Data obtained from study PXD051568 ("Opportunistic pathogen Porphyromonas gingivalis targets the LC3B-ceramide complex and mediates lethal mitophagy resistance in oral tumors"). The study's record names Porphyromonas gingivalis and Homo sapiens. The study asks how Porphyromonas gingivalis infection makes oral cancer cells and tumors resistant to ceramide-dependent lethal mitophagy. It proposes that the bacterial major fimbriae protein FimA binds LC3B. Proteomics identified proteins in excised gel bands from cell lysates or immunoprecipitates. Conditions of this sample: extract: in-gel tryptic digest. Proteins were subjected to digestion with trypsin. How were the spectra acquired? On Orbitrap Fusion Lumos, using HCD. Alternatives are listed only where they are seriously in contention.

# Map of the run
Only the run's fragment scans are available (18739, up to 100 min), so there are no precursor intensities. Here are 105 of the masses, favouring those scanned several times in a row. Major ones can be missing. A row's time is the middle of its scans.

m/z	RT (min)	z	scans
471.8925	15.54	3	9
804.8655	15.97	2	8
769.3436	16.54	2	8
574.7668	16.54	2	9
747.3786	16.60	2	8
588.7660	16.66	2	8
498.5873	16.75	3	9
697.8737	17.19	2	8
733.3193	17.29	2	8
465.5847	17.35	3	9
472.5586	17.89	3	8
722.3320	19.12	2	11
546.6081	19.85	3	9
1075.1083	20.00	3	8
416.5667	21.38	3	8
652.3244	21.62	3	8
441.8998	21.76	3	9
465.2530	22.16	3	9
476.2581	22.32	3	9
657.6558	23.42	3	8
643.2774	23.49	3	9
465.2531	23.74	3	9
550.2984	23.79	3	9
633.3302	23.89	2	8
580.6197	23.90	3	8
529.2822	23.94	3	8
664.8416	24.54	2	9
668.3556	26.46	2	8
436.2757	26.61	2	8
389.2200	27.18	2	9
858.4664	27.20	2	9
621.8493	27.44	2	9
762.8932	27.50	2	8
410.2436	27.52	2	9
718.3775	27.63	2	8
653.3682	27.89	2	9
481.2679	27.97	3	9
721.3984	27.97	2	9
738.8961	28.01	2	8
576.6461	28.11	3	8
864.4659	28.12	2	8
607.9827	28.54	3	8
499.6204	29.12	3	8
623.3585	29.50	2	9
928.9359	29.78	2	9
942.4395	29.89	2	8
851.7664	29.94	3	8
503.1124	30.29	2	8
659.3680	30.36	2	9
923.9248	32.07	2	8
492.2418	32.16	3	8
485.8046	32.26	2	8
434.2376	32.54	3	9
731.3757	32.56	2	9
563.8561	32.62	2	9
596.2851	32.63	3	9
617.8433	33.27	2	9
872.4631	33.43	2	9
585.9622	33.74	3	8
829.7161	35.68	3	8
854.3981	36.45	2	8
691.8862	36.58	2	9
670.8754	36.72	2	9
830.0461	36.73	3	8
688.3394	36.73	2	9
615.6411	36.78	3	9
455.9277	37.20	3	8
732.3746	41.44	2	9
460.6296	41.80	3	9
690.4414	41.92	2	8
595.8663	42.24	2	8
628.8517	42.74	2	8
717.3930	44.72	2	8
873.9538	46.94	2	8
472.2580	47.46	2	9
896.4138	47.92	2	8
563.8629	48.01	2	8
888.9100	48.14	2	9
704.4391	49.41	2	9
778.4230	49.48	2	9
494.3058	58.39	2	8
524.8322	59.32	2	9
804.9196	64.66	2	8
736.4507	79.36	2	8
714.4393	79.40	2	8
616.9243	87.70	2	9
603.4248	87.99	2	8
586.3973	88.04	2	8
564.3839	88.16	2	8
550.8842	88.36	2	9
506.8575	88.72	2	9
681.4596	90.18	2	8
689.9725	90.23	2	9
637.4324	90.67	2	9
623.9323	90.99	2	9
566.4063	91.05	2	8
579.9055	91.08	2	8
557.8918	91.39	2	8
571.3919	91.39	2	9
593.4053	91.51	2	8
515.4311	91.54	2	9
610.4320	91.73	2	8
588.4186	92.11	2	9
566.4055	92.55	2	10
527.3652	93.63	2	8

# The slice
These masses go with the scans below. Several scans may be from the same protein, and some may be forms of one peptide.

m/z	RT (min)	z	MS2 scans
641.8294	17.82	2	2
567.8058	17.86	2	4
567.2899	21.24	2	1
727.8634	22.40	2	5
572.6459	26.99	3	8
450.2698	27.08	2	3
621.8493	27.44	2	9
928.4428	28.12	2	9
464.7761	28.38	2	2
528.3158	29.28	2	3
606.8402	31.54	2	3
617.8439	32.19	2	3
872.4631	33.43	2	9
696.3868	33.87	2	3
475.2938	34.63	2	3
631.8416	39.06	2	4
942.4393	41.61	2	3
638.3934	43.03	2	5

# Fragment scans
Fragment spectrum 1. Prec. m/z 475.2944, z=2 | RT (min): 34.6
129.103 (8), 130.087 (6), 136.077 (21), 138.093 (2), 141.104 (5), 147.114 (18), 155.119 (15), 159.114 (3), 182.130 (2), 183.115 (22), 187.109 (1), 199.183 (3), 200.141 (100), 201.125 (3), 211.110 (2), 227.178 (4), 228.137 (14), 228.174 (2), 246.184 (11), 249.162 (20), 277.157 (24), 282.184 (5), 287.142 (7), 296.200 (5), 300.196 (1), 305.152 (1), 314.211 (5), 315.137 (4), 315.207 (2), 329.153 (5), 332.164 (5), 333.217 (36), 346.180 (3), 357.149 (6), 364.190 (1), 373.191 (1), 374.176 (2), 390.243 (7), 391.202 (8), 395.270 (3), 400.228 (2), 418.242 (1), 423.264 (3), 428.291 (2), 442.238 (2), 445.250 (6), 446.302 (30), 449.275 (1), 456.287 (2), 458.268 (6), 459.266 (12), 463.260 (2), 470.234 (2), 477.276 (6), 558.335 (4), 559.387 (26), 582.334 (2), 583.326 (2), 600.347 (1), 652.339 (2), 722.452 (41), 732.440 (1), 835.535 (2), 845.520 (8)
Sequences that fit:
1. NLYIISVK 99%
Assignments:
mz,ion
200.141,a(2)
722.452,y(6)
333.217,y(3)
446.302,y(4)
559.387,y(5)
277.157,internal-LY
183.115,internal-IS-H2O
136.077,imm(Y)
249.162,internal-LY-CO
147.114,y(1)
228.137,b(2)
246.184,y(2)
129.103,y(1)-H2O
391.202,b(3)
390.243,internal-LYI
130.087,y(1)-NH3
477.276,internal-YIIS
296.200,internal-IIS-H2O
282.184,internal-ISV-H2O
314.211,internal-IIS
227.178,internal-II
201.125,internal-IS
199.183,internal-II-CO
159.114,internal-SV-CO
835.535,y(7)
428.291,y(4)-H2O
211.110,b(2)-NH3
228.174,y(2)-H2O
374.176,b(3)-NH3
315.207,y(3)-H2O
187.109,internal-SV
373.191,b(3)-H2O
300.196,internal-ISV
600.347,b(5)-NH3

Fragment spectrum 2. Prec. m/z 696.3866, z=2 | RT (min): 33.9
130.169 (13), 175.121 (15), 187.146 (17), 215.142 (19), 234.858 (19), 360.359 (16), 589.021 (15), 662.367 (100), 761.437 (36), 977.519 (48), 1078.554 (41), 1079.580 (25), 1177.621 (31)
Sequences that fit:
1. ITVTSEVPFSK[+27.9949]R 60%
2. ITVTSEVPFS[+27.9949]KR 30%
Assignments (first sequence):
mz,ion
662.367,y(5)
977.519,y(8)
1078.554,y(9)
761.437,y(6)
1177.621,y(10)
215.142,b(2)
187.146,a(2)
175.121,y(1)

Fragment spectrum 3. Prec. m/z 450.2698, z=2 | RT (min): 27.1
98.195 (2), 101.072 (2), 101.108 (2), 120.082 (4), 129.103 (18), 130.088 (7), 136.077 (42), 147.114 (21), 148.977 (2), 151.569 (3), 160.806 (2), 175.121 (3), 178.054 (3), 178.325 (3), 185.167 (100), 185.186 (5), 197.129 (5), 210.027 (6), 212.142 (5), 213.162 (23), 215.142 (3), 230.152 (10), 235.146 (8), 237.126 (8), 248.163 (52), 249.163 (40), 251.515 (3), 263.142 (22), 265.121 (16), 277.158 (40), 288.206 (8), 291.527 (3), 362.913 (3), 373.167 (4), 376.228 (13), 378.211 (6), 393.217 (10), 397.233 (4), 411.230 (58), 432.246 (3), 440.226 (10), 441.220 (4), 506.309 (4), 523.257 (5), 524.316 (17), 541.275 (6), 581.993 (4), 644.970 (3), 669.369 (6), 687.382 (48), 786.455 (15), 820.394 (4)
Sequences that fit:
1. IVYLYTK 99%
Assignments:
mz,ion
185.167,a(2)
411.230,y(3)
248.163,y(2)
687.382,y(5)
136.077,imm(Y)
277.158,internal-YL
249.163,internal-YL-CO
213.162,b(2)
263.142,internal-VY
147.114,y(1)
129.103,y(1)-H2O
524.316,y(4)
265.121,internal-YT
786.455,y(6)
376.228,b(3)
230.152,y(2)-H2O
440.226,internal-YLY
393.217,y(3)-H2O
235.146,internal-VY-CO
237.126,internal-YT-CO
130.088,y(1)-NH3
669.369,y(5)-H2O
541.275,internal-YLYT
506.309,y(4)-H2O
101.108,imm(K)

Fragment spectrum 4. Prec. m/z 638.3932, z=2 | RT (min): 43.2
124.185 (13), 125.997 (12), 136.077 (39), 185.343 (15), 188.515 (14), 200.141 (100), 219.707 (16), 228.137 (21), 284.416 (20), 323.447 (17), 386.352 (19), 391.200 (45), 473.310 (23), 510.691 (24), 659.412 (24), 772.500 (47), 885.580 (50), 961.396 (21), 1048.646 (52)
Relative to scan 1, this peptide measures about 326.20 Da heavier. The peaks in common include scan 1's b(2) and b(3). Moved by the same mass: that scan's y(1) to 473.310 (y(4) here), y(3) to 659.412 (y(6) here), y(4) to 772.500 (y(7) here), y(5) to 885.580 (y(8) here), y(6) to 1048.646 (y(9) here).
Sequences that fit:
1. NLYIISVK[+27.9949]GIK 65%
2. NLYIISVKGIK[+27.9949] 25%
Assignments (first sequence):
mz,ion
200.141,a(2)
1048.646,y(9)
885.580,y(8)
772.500,y(7)
391.200,b(3)
136.077,imm(Y)
659.412,y(6)
473.310,y(4)
228.137,b(2)

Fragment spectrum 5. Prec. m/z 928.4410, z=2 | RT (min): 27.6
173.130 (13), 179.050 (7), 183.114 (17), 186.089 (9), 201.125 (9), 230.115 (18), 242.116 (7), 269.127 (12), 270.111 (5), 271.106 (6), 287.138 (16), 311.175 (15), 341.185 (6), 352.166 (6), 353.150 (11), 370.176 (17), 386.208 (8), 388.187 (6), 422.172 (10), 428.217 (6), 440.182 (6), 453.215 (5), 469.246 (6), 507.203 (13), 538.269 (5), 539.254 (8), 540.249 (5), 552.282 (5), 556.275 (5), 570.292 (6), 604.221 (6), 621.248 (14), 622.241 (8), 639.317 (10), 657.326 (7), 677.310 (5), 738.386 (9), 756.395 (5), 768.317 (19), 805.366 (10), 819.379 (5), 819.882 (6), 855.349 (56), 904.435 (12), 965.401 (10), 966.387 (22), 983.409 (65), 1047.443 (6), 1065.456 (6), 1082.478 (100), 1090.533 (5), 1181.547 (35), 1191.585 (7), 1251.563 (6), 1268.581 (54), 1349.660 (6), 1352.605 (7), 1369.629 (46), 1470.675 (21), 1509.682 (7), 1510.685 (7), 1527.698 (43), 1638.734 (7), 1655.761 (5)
Sequences that fit:
1. VTQGTTSVVQSFNRGDC[+57.0215] 99%
Assignments:
mz,ion
1082.478,y(9)
983.409,y(8)
855.349,y(7)
1268.581,y(11)
1369.629,y(12)
1527.698,y(14)
1181.547,y(10)
966.387,y(8)-NH3
1470.675,y(13)
768.317,y(6)
230.115,internal-TQ
183.114,b(2)-H2O
287.138,internal-TQG
311.175,b(3)-H2O
621.248,y(5)
173.130,a(2)
507.203,y(4)
269.127,internal-TQG-H2O
965.401,y(8)-H2O
186.089,internal-QG
201.125,b(2)
386.208,b(4)
657.326,b(7)-H2O
1510.685,y(14)-NH3
1638.734,y(15)-NH3
179.050,y(1)
1509.682,y(14)-H2O
1352.605,y(12)-NH3
570.292,b(6)-H2O
819.882,y(15)-H2O^2+i
469.246,b(5)-H2O
388.187,internal-TQGT
604.221,y(5)-NH3
1251.563,y(11)-NH3
1065.456,y(9)-NH3
756.395,b(8)-H2O
819.379,y(15)-H2O^2
1655.761,y(15)

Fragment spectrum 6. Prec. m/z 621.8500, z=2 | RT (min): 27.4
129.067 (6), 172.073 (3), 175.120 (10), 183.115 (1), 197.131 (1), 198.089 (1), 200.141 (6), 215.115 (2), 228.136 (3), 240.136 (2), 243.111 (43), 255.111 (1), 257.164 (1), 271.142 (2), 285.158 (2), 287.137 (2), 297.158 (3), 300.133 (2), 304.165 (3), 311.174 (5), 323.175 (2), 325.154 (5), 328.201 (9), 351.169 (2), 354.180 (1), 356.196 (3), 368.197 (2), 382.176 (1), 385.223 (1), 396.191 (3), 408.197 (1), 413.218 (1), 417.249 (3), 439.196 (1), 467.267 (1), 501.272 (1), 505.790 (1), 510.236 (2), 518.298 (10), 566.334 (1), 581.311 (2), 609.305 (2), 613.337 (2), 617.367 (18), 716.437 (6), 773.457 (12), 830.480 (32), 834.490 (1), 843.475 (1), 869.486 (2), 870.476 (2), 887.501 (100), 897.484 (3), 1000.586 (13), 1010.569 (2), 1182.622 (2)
Sequences that fit:
1. AGNLGGGVVTIER 99%
Assignments:
mz,ion
887.501,y(9)
243.111,b(3)
830.480,y(8)
617.367,y(5)
1000.586,y(10)
773.457,y(7)
175.120,y(1)
518.298,y(4)
328.201,a(4)
716.437,y(6)
200.141,internal-NL-CO
129.067,b(2)
304.165,y(2)
172.073,internal-GN
396.191,b(5)-NH3
356.196,b(4)
417.249,y(3)
228.136,internal-NL
609.305,b(8)-NH3
215.115,a(3)
613.337,parent-NH3^2
285.158,internal-GNL
869.486,y(9)-H2O
287.137,y(2)-NH3
271.142,internal-GGGV
870.476,y(9)-NH3
510.236,b(7)-NH3
385.223,a(5)
501.272,y(4)-NH3
413.218,b(5)

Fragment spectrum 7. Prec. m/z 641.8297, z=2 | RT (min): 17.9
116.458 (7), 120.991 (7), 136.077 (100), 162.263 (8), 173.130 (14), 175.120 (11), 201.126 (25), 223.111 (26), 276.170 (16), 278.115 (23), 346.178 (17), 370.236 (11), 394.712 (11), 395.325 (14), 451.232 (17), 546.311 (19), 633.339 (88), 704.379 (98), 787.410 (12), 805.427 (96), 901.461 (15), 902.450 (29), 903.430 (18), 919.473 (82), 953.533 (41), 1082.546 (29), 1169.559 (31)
Sequences that fit:
1. LSYNTASNK[+27.9949]TR 85%
Assignments:
mz,ion
136.077,imm(Y)
704.379,y(6)
805.427,y(7)
633.339,y(5)
919.473,y(8)
1169.559,y(10)
1082.546,y(9)
902.450,y(8)-NH3
201.126,b(2)
278.115,internal-YN
546.311,y(4)
451.232,y(8)-H2O^2
346.178,b(3)-H2O
276.170,y(2)
901.461,y(8)-H2O
173.130,a(2)
787.410,y(7)-H2O
175.120,y(1)

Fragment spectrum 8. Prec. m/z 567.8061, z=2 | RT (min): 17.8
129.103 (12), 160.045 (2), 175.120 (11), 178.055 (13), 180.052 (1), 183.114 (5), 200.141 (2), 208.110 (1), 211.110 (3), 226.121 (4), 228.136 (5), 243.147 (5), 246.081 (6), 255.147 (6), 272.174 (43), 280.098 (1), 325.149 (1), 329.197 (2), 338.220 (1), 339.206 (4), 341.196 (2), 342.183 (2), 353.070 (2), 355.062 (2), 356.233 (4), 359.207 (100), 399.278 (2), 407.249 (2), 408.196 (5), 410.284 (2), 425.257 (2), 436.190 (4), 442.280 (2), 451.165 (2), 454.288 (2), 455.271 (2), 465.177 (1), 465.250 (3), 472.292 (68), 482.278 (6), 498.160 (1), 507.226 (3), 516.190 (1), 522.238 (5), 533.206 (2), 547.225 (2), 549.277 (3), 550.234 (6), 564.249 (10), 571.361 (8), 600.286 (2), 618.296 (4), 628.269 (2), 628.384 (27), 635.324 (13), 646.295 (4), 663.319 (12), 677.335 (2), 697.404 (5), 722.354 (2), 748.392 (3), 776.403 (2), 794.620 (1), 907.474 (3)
Sequences that fit:
1. LNKC[+47.9847]GVISPR 90%
Assignments:
mz,ion
359.207,y(3)
472.292,y(4)
272.174,y(2)
628.384,y(6)
635.324,a(6)
663.319,b(6)
175.120,y(1)
564.249,b(5)
571.361,y(5)
255.147,y(2)-NH3
228.136,b(2)
243.147,internal-NK
356.233,b(3)
436.190,internal-KC[+47.9847]GV
339.206,b(3)-NH3
646.295,b(6)-NH3
907.474,y(8)
507.226,b(4)
211.110,b(2)-NH3
451.165,internal-NKC[+47.9847]G
200.141,a(2)
776.403,b(7)
547.225,b(5)-NH3
342.183,y(3)-NH3
341.196,y(3)-H2O
338.220,b(3)-H2O
280.098,internal-KC[+47.9847]

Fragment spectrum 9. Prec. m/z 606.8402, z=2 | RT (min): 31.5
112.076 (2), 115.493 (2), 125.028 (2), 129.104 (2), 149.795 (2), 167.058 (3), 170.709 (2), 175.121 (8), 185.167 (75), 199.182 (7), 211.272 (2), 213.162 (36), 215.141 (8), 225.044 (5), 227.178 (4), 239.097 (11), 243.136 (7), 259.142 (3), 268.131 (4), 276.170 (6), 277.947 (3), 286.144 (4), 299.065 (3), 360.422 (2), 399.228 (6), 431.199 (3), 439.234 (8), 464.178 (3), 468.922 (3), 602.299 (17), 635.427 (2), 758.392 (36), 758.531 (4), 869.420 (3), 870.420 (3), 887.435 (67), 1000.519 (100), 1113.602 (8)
Sequences that fit:
1. VIIEK[+27.9949]YYTR 90%
Assignments:
mz,ion
1000.519,y(7)
185.167,a(2)
887.435,y(6)
213.162,b(2)
758.392,y(5)
602.299,y(4)
175.121,y(1)
215.141,internal-IE-CO
1113.602,y(8)
439.234,y(3)
199.182,internal-II-CO
243.136,internal-IE
399.228,internal-IEK[+27.9949]
276.170,y(2)
286.144,internal-EK[+27.9949]
227.178,internal-II
268.131,internal-EK[+27.9949]-H2O
259.142,y(2)-NH3
870.420,y(6)-H2O+i
869.420,y(6)-H2O

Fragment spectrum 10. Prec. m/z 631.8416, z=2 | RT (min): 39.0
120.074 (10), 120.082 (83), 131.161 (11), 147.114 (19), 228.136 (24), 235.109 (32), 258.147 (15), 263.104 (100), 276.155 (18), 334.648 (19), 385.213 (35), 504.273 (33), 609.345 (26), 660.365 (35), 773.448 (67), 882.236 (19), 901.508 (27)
Sequences that fit:
1. FDVQLK[+27.9949]DLEK 90%
Assignments:
mz,ion
263.104,b(2)
120.082,imm(F)
773.448,y(6)
660.365,y(5)
385.213,internal-LK[+27.9949]D
504.273,y(4)
235.109,a(2)
901.508,y(7)
228.136,internal-VQ
147.114,y(1)
276.155,y(2)
258.147,y(2)-H2O

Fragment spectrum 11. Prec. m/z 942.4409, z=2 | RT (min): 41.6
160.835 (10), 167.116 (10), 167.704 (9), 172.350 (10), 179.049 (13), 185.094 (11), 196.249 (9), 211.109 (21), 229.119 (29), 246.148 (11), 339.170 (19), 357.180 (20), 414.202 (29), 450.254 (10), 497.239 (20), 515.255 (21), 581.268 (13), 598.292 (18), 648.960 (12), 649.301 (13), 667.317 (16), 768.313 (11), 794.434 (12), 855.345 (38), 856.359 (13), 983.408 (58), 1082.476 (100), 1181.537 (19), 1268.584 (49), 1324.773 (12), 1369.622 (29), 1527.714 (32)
Compared with scan 5, the neutral mass is about 28.00 Da heavier. The peaks in common include that scan's y(6), y(7), y(8), y(9), y(10), y(11), y(12) and y(14). Shifted by that mass: scan 5's b(2) to 229.119, b(4) to 414.202.
Sequences that fit:
1. [+27.9949]-VTQGTTSVVQSFNRGDC[+57.0215] 85%
Assignments:
mz,ion
1082.476,y(9)
983.408,y(8)
1268.584,y(11)
855.345,y(7)
1527.714,y(14)
414.202,b(4)
229.119,b(2)
1369.622,y(12)
211.109,b(2)-H2O
515.255,b(5)
497.239,b(5)-H2O
357.180,b(3)
339.170,b(3)-H2O
1181.537,y(10)
598.292,b(6)-H2O
179.049,y(1)
768.313,y(6)

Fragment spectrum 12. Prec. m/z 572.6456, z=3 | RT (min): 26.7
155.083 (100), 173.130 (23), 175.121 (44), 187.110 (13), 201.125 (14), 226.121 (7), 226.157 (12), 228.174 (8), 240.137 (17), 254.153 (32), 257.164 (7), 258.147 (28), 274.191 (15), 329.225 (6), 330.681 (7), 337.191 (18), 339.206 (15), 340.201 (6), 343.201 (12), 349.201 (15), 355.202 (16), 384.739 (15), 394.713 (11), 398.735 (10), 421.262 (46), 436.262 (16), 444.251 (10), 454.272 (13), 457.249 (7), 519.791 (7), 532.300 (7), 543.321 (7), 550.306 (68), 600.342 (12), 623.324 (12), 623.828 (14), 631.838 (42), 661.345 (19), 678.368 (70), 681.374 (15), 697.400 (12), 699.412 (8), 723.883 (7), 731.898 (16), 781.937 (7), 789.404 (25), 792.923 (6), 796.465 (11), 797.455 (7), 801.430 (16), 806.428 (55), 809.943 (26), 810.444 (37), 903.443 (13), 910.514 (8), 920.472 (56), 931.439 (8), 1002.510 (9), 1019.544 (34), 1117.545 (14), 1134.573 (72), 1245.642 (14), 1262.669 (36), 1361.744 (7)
Sequences that fit:
1. PGVTVKDVNQQEFVR 99%
Assignments:
mz,ion
155.083,b(2)
1134.573,y(9)
678.368,y(5)
550.306,y(4)
920.472,y(7)
806.428,y(6)
421.262,y(3)
175.121,y(1)
631.838,y(10)^2
810.444,y(14)^2+i
1262.669,y(10)
1019.544,y(8)
254.153,b(3)
258.147,internal-GVT
809.943,y(14)^2
789.404,y(6)-NH3
173.130,internal-VT-CO
661.345,y(5)-NH3
337.191,b(4)-H2O
240.137,internal-GVT-H2O
436.262,b(5)-H2O
731.898,y(12)^2
801.430,y(14)-NH3^2
355.202,b(4)
274.191,y(2)
349.201,b(7)^2
681.374,y(11)^2
1245.642,y(10)-NH3
623.828,y(10)-NH3^2+i
1117.545,y(9)-NH3
201.125,internal-VT
454.272,b(5)
903.443,y(7)-NH3
343.201,internal-VKD
623.324,y(10)-NH3^2
226.157,a(3)
697.400,b(7)
796.465,b(8)
394.713,y(6)-H2O^2
398.735,b(8)^2
444.251,internal-TVKD
1002.510,y(8)-NH3
910.514,b(9)
228.174,internal-VK
457.249,internal-KDVN
519.791,b(10)^2
1361.744,y(11)
330.681,y(5)-H2O^2
257.164,y(2)-NH3
532.300,y(4)-H2O
340.201,b(7)-H2O^2
329.225,internal-TVK

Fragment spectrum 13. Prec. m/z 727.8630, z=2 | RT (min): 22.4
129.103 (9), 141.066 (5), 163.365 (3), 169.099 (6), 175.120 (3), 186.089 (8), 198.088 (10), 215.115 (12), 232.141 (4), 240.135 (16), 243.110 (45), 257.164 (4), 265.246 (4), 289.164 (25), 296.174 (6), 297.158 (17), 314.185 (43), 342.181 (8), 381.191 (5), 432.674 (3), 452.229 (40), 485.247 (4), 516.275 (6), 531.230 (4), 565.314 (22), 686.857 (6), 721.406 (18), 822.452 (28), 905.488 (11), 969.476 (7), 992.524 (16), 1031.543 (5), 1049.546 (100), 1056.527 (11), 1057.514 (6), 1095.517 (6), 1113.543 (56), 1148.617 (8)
Sequences that fit:
1. GGAGVGSM[+15.9949]TK[+27.9949]IYGGR 90%
Assignments:
mz,ion
1049.546,y(10)-CH4SO
1113.543,y(10)
243.110,b(4)
314.185,a(5)
452.229,y(4)
822.452,y(7)
289.164,y(3)
565.314,y(5)
721.406,y(6)
992.524,y(9)-CH4SO
215.115,y(2)-NH3
905.488,y(8)-CH4SO
1056.527,y(9)
1148.617,y(11)-CH4SO
186.089,b(3)
342.181,b(5)
381.191,b(6)-H2O
232.141,y(2)
485.247,y(8)^2
175.120,y(1)

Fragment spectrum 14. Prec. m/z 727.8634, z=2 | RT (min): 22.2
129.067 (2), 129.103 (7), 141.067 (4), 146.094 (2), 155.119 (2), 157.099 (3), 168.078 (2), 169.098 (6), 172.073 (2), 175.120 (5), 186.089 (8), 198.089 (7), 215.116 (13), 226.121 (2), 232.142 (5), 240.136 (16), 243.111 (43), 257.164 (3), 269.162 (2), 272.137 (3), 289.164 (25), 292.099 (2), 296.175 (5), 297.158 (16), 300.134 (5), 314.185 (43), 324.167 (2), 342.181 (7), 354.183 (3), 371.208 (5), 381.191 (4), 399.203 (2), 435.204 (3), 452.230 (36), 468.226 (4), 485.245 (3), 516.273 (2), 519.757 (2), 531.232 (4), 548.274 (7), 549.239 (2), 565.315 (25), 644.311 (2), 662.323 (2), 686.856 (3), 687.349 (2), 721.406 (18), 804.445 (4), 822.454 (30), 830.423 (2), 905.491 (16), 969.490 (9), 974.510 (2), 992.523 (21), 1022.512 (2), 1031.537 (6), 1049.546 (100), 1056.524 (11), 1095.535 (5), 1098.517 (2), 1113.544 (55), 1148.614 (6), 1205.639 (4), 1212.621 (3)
Same precursor as scan 13 and at about the same time. Recurring here: scan 13's y(3), y(4), y(5), y(6), y(7), y(8)^2, y(9) and y(10).
Sequences that fit:
1. GGAGVGSM[+15.9949]TK[+27.9949]IYGGR 90%
Assignments:
mz,ion
1049.546,y(10)-CH4SO
1113.544,y(10)
243.111,b(4)
314.185,a(5)
452.230,y(4)
822.454,y(7)
289.164,y(3)
565.315,y(5)
992.523,y(9)-CH4SO
721.406,y(6)
905.491,y(8)-CH4SO
215.116,y(2)-NH3
1056.524,y(9)
969.490,y(8)
186.089,b(3)
129.103,internal-GV-CO
342.181,b(5)
548.274,y(10)-H2O^2
1148.614,y(11)-CH4SO
371.208,a(6)
1095.535,y(10)-H2O
175.120,y(1)
232.142,y(2)
1205.639,y(12)-CH4SO
468.226,b(7)-H2O
804.445,y(7)-H2O
381.191,b(6)-H2O
1212.621,y(11)
435.204,y(4)-NH3
272.137,y(3)-NH3
157.099,internal-GV
485.245,y(8)^2
129.067,internal-GA
519.757,y(9)-H2O^2
324.167,b(5)-H2O
662.323,y(13)-NH3^2
399.203,b(6)
168.078,b(3)-H2O
292.099,internal-GSM[+15.9949]

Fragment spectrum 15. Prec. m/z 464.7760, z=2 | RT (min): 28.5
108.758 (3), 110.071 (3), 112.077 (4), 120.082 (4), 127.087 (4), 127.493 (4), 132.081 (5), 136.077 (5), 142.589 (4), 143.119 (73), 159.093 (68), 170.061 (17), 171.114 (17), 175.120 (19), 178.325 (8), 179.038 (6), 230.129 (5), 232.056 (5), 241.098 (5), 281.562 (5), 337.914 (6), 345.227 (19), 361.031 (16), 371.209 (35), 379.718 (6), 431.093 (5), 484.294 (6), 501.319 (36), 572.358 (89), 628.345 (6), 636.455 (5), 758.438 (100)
Sequences that fit:
1. AVWAK[+27.9949]GIR 90%
Assignments:
mz,ion
758.438,y(6)
572.358,y(5)
143.119,a(2)
159.093,imm(W)
501.319,y(4)
371.209,y(6)-NH3^2
175.120,y(1)
345.227,y(3)
171.114,b(2)
379.718,y(6)^2
484.294,y(4)-NH3

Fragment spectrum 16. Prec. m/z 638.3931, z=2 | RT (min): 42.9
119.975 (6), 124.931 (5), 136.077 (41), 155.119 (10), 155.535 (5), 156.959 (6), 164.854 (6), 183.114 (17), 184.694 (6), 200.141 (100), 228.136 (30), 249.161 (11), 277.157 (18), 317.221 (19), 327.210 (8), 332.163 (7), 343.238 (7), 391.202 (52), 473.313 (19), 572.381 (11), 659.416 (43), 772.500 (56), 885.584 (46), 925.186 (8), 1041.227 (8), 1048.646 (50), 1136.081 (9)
Relative to scan 1, the neutral mass is about 326.20 Da heavier. The peaks in common include that scan's b(2) and b(3). Shifted by that mass: scan 1's y(1) to 473.313 (y(4) here), y(2) to 572.381 (y(5) here), y(3) to 659.416 (y(6) here), y(4) to 772.500 (y(7) here), y(5) to 885.584 (y(8) here).
Sequences that fit:
1. NLYIISVK[+27.9949]GIK 90%
Assignments:
mz,ion
200.141,a(2)
772.500,y(7)
391.202,b(3)
1048.646,y(9)
885.584,y(8)
659.416,y(6)
136.077,imm(Y)
228.136,b(2)
317.221,y(3)
473.313,y(4)
277.157,internal-LY
572.381,y(5)
249.161,internal-LY-CO

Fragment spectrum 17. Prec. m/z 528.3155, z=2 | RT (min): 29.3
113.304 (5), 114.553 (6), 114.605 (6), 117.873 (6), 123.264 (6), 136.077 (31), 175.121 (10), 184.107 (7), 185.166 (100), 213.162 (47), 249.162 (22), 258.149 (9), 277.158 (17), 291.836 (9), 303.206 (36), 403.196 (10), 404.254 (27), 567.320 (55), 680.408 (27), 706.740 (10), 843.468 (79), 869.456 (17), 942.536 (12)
Against scan 3, the neutral mass is about 156.09 Da heavier. Shared peaks include that scan's b(2). Moved by the same mass: scan 3's y(1) to 303.206 (y(2) here), y(2) to 404.254 (y(3) here), y(3) to 567.320 (y(4) here), y(4) to 680.408 (y(5) here), y(5) to 843.468 (y(6) here).
Sequences that fit:
1. IVYLYTK[+27.9949]K 60%
2. IVYLYTKK[+27.9949] 30%
Assignments (first sequence):
mz,ion
185.166,a(2)
843.468,y(6)
567.320,y(4)
213.162,b(2)
303.206,y(2)
136.077,imm(Y)
680.408,y(5)
404.254,y(3)
249.162,internal-YL-CO
277.158,internal-YL
942.536,y(7)
258.149,internal-TK[+27.9949]

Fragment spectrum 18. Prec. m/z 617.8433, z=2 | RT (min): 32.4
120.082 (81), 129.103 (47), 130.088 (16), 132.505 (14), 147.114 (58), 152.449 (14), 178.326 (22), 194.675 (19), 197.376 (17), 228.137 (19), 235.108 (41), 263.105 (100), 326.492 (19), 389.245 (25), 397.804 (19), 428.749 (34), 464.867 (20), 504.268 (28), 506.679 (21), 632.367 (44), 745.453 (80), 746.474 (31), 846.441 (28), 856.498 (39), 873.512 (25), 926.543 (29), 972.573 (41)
Compared with scan 10, this peptide measures about 28.00 Da lighter. Recurring here: scan 10's b(2), y(1) and y(4). Moved by the same mass: that scan's y(5) to 632.367, y(6) to 745.453, y(7) to 873.512.
Sequences that fit:
1. FDVQLKDLEK 99%
Assignments:
mz,ion
263.105,b(2)
120.082,imm(F)
745.453,y(6)
147.114,y(1)
129.103,y(1)-H2O
632.367,y(5)
235.108,a(2)
972.573,y(8)
856.498,y(7)-NH3
428.749,y(7)-NH3^2
504.268,y(4)
846.441,b(7)
389.245,y(3)
873.512,y(7)
228.137,internal-VQ
130.088,y(1)-NH3

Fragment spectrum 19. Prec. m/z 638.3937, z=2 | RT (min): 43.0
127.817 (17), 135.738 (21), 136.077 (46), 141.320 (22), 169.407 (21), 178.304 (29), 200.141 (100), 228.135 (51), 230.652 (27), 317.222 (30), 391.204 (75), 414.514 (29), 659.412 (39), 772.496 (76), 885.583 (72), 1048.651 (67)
The same precursor as scan 16 and at about the same time. Shared peaks include that scan's b(2), b(3), y(3), y(6), y(7), y(8) and y(9).
Sequences that fit:
1. NLYIISVK[+27.9949]GIK 75%
2. NLYIIS[+27.9949]VKGIK 15%
Assignments (first sequence):
mz,ion
200.141,a(2)
772.496,y(7)
391.204,b(3)
885.583,y(8)
1048.651,y(9)
228.135,b(2)
136.077,imm(Y)
659.412,y(6)
317.222,y(3)

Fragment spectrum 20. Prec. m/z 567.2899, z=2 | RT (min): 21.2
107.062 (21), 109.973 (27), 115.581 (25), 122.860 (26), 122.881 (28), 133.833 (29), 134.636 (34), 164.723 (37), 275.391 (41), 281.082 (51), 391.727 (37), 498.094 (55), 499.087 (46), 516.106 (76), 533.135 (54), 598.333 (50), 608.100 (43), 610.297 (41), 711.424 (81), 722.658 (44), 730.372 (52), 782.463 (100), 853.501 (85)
Sequences that fit:
1. RAIEQLAAM[+15.9949]D 90%
Assignments:
mz,ion
782.463,b(7)
853.501,b(8)
711.424,b(6)
281.082,y(2)
598.333,b(5)
391.727,b(7)^2

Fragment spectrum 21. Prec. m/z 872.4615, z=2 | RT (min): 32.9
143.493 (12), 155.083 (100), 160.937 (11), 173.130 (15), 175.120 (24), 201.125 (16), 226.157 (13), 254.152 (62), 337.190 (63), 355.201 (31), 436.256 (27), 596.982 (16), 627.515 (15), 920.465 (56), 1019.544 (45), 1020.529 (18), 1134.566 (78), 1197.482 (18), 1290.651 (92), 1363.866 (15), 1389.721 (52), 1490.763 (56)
Relative to scan 12, the neutral mass is about 27.99 Da heavier. Shared peaks include scan 12's b(2), b(3), b(4), y(1), y(7), y(8) and y(9). Moved by the same mass: scan 12's y(10) to 1290.651, y(11) to 1389.721.
Sequences that fit:
1. PGVTVK[+27.9949]DVNQQEFVR 90%
Assignments:
mz,ion
155.083,b(2)
1290.651,y(10)
1134.566,y(9)
337.190,b(4)-H2O
254.152,b(3)
920.465,y(7)
1490.763,y(12)
1389.721,y(11)
1019.544,y(8)
355.201,b(4)
436.256,b(5)-H2O
175.120,y(1)
201.125,internal-VT
173.130,internal-VT-CO
226.157,a(3)

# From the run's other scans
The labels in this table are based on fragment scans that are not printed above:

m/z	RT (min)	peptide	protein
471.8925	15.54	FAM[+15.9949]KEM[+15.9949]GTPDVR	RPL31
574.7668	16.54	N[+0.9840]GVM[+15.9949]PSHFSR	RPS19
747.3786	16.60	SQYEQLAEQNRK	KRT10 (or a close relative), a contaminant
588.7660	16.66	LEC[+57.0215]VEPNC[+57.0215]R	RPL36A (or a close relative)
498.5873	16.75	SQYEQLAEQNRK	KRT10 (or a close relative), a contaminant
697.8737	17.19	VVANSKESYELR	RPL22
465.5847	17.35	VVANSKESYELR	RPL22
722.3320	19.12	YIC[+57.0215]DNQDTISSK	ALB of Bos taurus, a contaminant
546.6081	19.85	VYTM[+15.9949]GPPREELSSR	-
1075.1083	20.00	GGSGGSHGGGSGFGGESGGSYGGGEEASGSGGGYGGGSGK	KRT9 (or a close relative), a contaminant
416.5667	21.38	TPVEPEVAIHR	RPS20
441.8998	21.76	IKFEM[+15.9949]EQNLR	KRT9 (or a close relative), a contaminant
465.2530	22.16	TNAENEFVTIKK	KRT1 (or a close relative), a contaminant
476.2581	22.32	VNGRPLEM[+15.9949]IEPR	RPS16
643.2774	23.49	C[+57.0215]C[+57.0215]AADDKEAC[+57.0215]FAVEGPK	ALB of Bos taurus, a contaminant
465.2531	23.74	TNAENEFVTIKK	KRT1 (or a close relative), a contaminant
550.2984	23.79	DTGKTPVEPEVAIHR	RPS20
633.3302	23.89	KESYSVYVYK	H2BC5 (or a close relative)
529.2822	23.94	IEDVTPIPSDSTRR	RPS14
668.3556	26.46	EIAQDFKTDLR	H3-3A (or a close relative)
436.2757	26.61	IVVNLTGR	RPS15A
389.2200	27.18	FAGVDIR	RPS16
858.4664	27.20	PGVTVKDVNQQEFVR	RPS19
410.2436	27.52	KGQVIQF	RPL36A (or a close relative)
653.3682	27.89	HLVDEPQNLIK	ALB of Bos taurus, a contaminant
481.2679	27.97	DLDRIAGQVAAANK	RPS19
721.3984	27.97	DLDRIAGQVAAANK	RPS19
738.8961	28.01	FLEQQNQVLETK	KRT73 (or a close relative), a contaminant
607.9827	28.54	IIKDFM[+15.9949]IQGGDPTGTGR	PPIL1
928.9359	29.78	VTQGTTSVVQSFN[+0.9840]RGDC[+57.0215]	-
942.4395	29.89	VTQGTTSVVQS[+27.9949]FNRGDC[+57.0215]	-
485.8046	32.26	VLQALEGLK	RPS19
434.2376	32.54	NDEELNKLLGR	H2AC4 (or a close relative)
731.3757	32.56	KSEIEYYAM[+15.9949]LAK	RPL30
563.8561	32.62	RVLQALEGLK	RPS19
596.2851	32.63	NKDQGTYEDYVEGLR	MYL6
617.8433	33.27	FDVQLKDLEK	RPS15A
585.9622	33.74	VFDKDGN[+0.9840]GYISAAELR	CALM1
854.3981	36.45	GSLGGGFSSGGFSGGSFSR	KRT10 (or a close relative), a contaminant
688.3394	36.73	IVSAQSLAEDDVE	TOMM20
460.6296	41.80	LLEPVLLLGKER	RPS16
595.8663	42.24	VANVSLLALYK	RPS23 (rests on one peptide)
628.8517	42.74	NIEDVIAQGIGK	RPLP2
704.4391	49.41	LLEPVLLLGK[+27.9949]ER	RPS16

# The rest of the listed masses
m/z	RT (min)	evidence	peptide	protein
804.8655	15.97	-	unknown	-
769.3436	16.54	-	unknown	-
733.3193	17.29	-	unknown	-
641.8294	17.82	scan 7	LSYNTASNK[+27.9949]TR	RPL34
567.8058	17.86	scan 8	LNKC[+47.9847]GVISPR	RPS15A
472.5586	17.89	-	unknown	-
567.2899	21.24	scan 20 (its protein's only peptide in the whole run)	RAIEQLAAM[+15.9949]D	BIRC5 (rests on one peptide)
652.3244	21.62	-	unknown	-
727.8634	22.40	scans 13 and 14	GGAGVGSM[+15.9949]TK[+27.9949]IYGGR	RPS19
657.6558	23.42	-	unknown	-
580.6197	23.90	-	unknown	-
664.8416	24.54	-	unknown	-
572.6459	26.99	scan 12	PGVTVKDVNQQEFVR	RPS19
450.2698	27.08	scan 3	IVYLYTK	RPL34
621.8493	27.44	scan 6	AGNLGGGVVTIER	RPL22
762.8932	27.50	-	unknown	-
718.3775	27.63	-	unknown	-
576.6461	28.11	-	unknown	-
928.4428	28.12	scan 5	VTQGTTSVVQSFNRGDC[+57.0215]	-
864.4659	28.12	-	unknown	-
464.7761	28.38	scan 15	AVWAK[+27.9949]GIR	RPL31
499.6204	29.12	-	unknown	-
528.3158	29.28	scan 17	IVYLYTK[+27.9949]K (site uncertain)	RPL34
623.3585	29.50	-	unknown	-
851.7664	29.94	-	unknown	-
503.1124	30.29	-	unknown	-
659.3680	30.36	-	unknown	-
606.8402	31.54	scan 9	VIIEK[+27.9949]YYTR	RPS17
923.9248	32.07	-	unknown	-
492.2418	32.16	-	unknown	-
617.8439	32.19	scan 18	FDVQLKDLEK	RPS15A
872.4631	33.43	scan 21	PGVTVK[+27.9949]DVNQQEFVR	RPS19
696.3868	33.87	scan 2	ITVTSEVPFSK[+27.9949]R (site uncertain)	RPL22
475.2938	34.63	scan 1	NLYIISVK	RPL23
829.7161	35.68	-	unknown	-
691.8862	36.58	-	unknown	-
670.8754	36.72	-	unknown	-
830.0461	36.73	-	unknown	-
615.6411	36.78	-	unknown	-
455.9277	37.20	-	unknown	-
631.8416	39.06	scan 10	FDVQLK[+27.9949]DLEK	RPS15A
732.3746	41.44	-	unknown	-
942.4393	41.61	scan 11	[+27.9949]-VTQGTTSVVQSFNRGDC[+57.0215]	-
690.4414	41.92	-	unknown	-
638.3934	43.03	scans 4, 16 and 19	NLYIISVK[+27.9949]GIK	RPL23
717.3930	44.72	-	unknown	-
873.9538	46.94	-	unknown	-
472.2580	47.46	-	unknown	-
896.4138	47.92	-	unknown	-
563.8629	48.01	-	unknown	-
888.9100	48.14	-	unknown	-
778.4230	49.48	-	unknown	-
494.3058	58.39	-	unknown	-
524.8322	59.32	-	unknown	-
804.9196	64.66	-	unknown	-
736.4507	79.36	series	probably a PEG-type polymer or detergent, one of a series 44.026 Da apart in neutral mass	-
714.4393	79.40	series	probably a PEG-type polymer or detergent, one of a series 44.026 Da apart in neutral mass	-
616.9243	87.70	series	probably a PEG-type polymer or detergent, one of a series 44.026 Da apart in neutral mass	-
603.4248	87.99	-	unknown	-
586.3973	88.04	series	probably a PEG-type polymer or detergent, one of a series 44.026 Da apart in neutral mass	-
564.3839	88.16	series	probably a PEG-type polymer or detergent, one of a series 44.026 Da apart in neutral mass	-
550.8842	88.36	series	probably a PEG-type polymer or detergent, one of a series 44.026 Da apart in neutral mass	-
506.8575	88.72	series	probably a PEG-type polymer or detergent, one of a series 44.026 Da apart in neutral mass	-
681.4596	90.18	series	probably a PEG-type polymer or detergent, one of a series 44.026 Da apart in neutral mass	-
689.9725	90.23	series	probably a PEG-type polymer or detergent, one of a series 44.026 Da apart in neutral mass	-
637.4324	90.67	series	probably a PEG-type polymer or detergent, one of a series 44.026 Da apart in neutral mass	-
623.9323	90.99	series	probably a PEG-type polymer or detergent, one of a series 44.026 Da apart in neutral mass	-
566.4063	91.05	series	probably a PEG-type polymer or detergent, one of a series 44.026 Da apart in neutral mass	-
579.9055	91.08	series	probably a PEG-type polymer or detergent, one of a series 44.026 Da apart in neutral mass	-
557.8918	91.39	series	probably a PEG-type polymer or detergent, one of a series 44.026 Da apart in neutral mass	-
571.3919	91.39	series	probably a PEG-type polymer or detergent, one of a series 44.026 Da apart in neutral mass	-
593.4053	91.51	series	probably a PEG-type polymer or detergent, one of a series 44.026 Da apart in neutral mass	-
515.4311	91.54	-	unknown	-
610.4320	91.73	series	probably a PEG-type polymer or detergent, one of a series 44.026 Da apart in neutral mass	-
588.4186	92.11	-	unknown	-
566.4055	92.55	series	probably a PEG-type polymer or detergent, one of a series 44.026 Da apart in neutral mass	-
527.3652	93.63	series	probably a PEG-type polymer or detergent, one of a series 44.026 Da apart in neutral mass	-

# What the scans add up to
- Scans 1, 4, 16 and 19: 2 peptides of Large ribosomal subunit protein uL14 (RPL23, P62829). These scans cover residues 36-46 of its 140 residues.
- Scans 2 and 6: 2 peptides of Large ribosomal subunit protein eL22 (RPL22, P35268). These scans cover residues 53-65 and 70-81 of its 128 residues.
- Scans 3, 7 and 17: 3 peptides of Large ribosomal subunit protein eL34 (RPL34, P49207). These scans cover residues 11-21 and 30-37 of its 117 residues.
- Scans 8, 10 and 18: 2 peptides of Small ribosomal subunit protein uS8 (RPS15A, P62244). These scans cover residues 69-88 of its 130 residues.
- Scans 12, 13, 14 and 21: 2 peptides of Small ribosomal subunit protein eS19 (RPS19, P39019). These scans cover residues 2-16 and 68-82 of its 145 residues.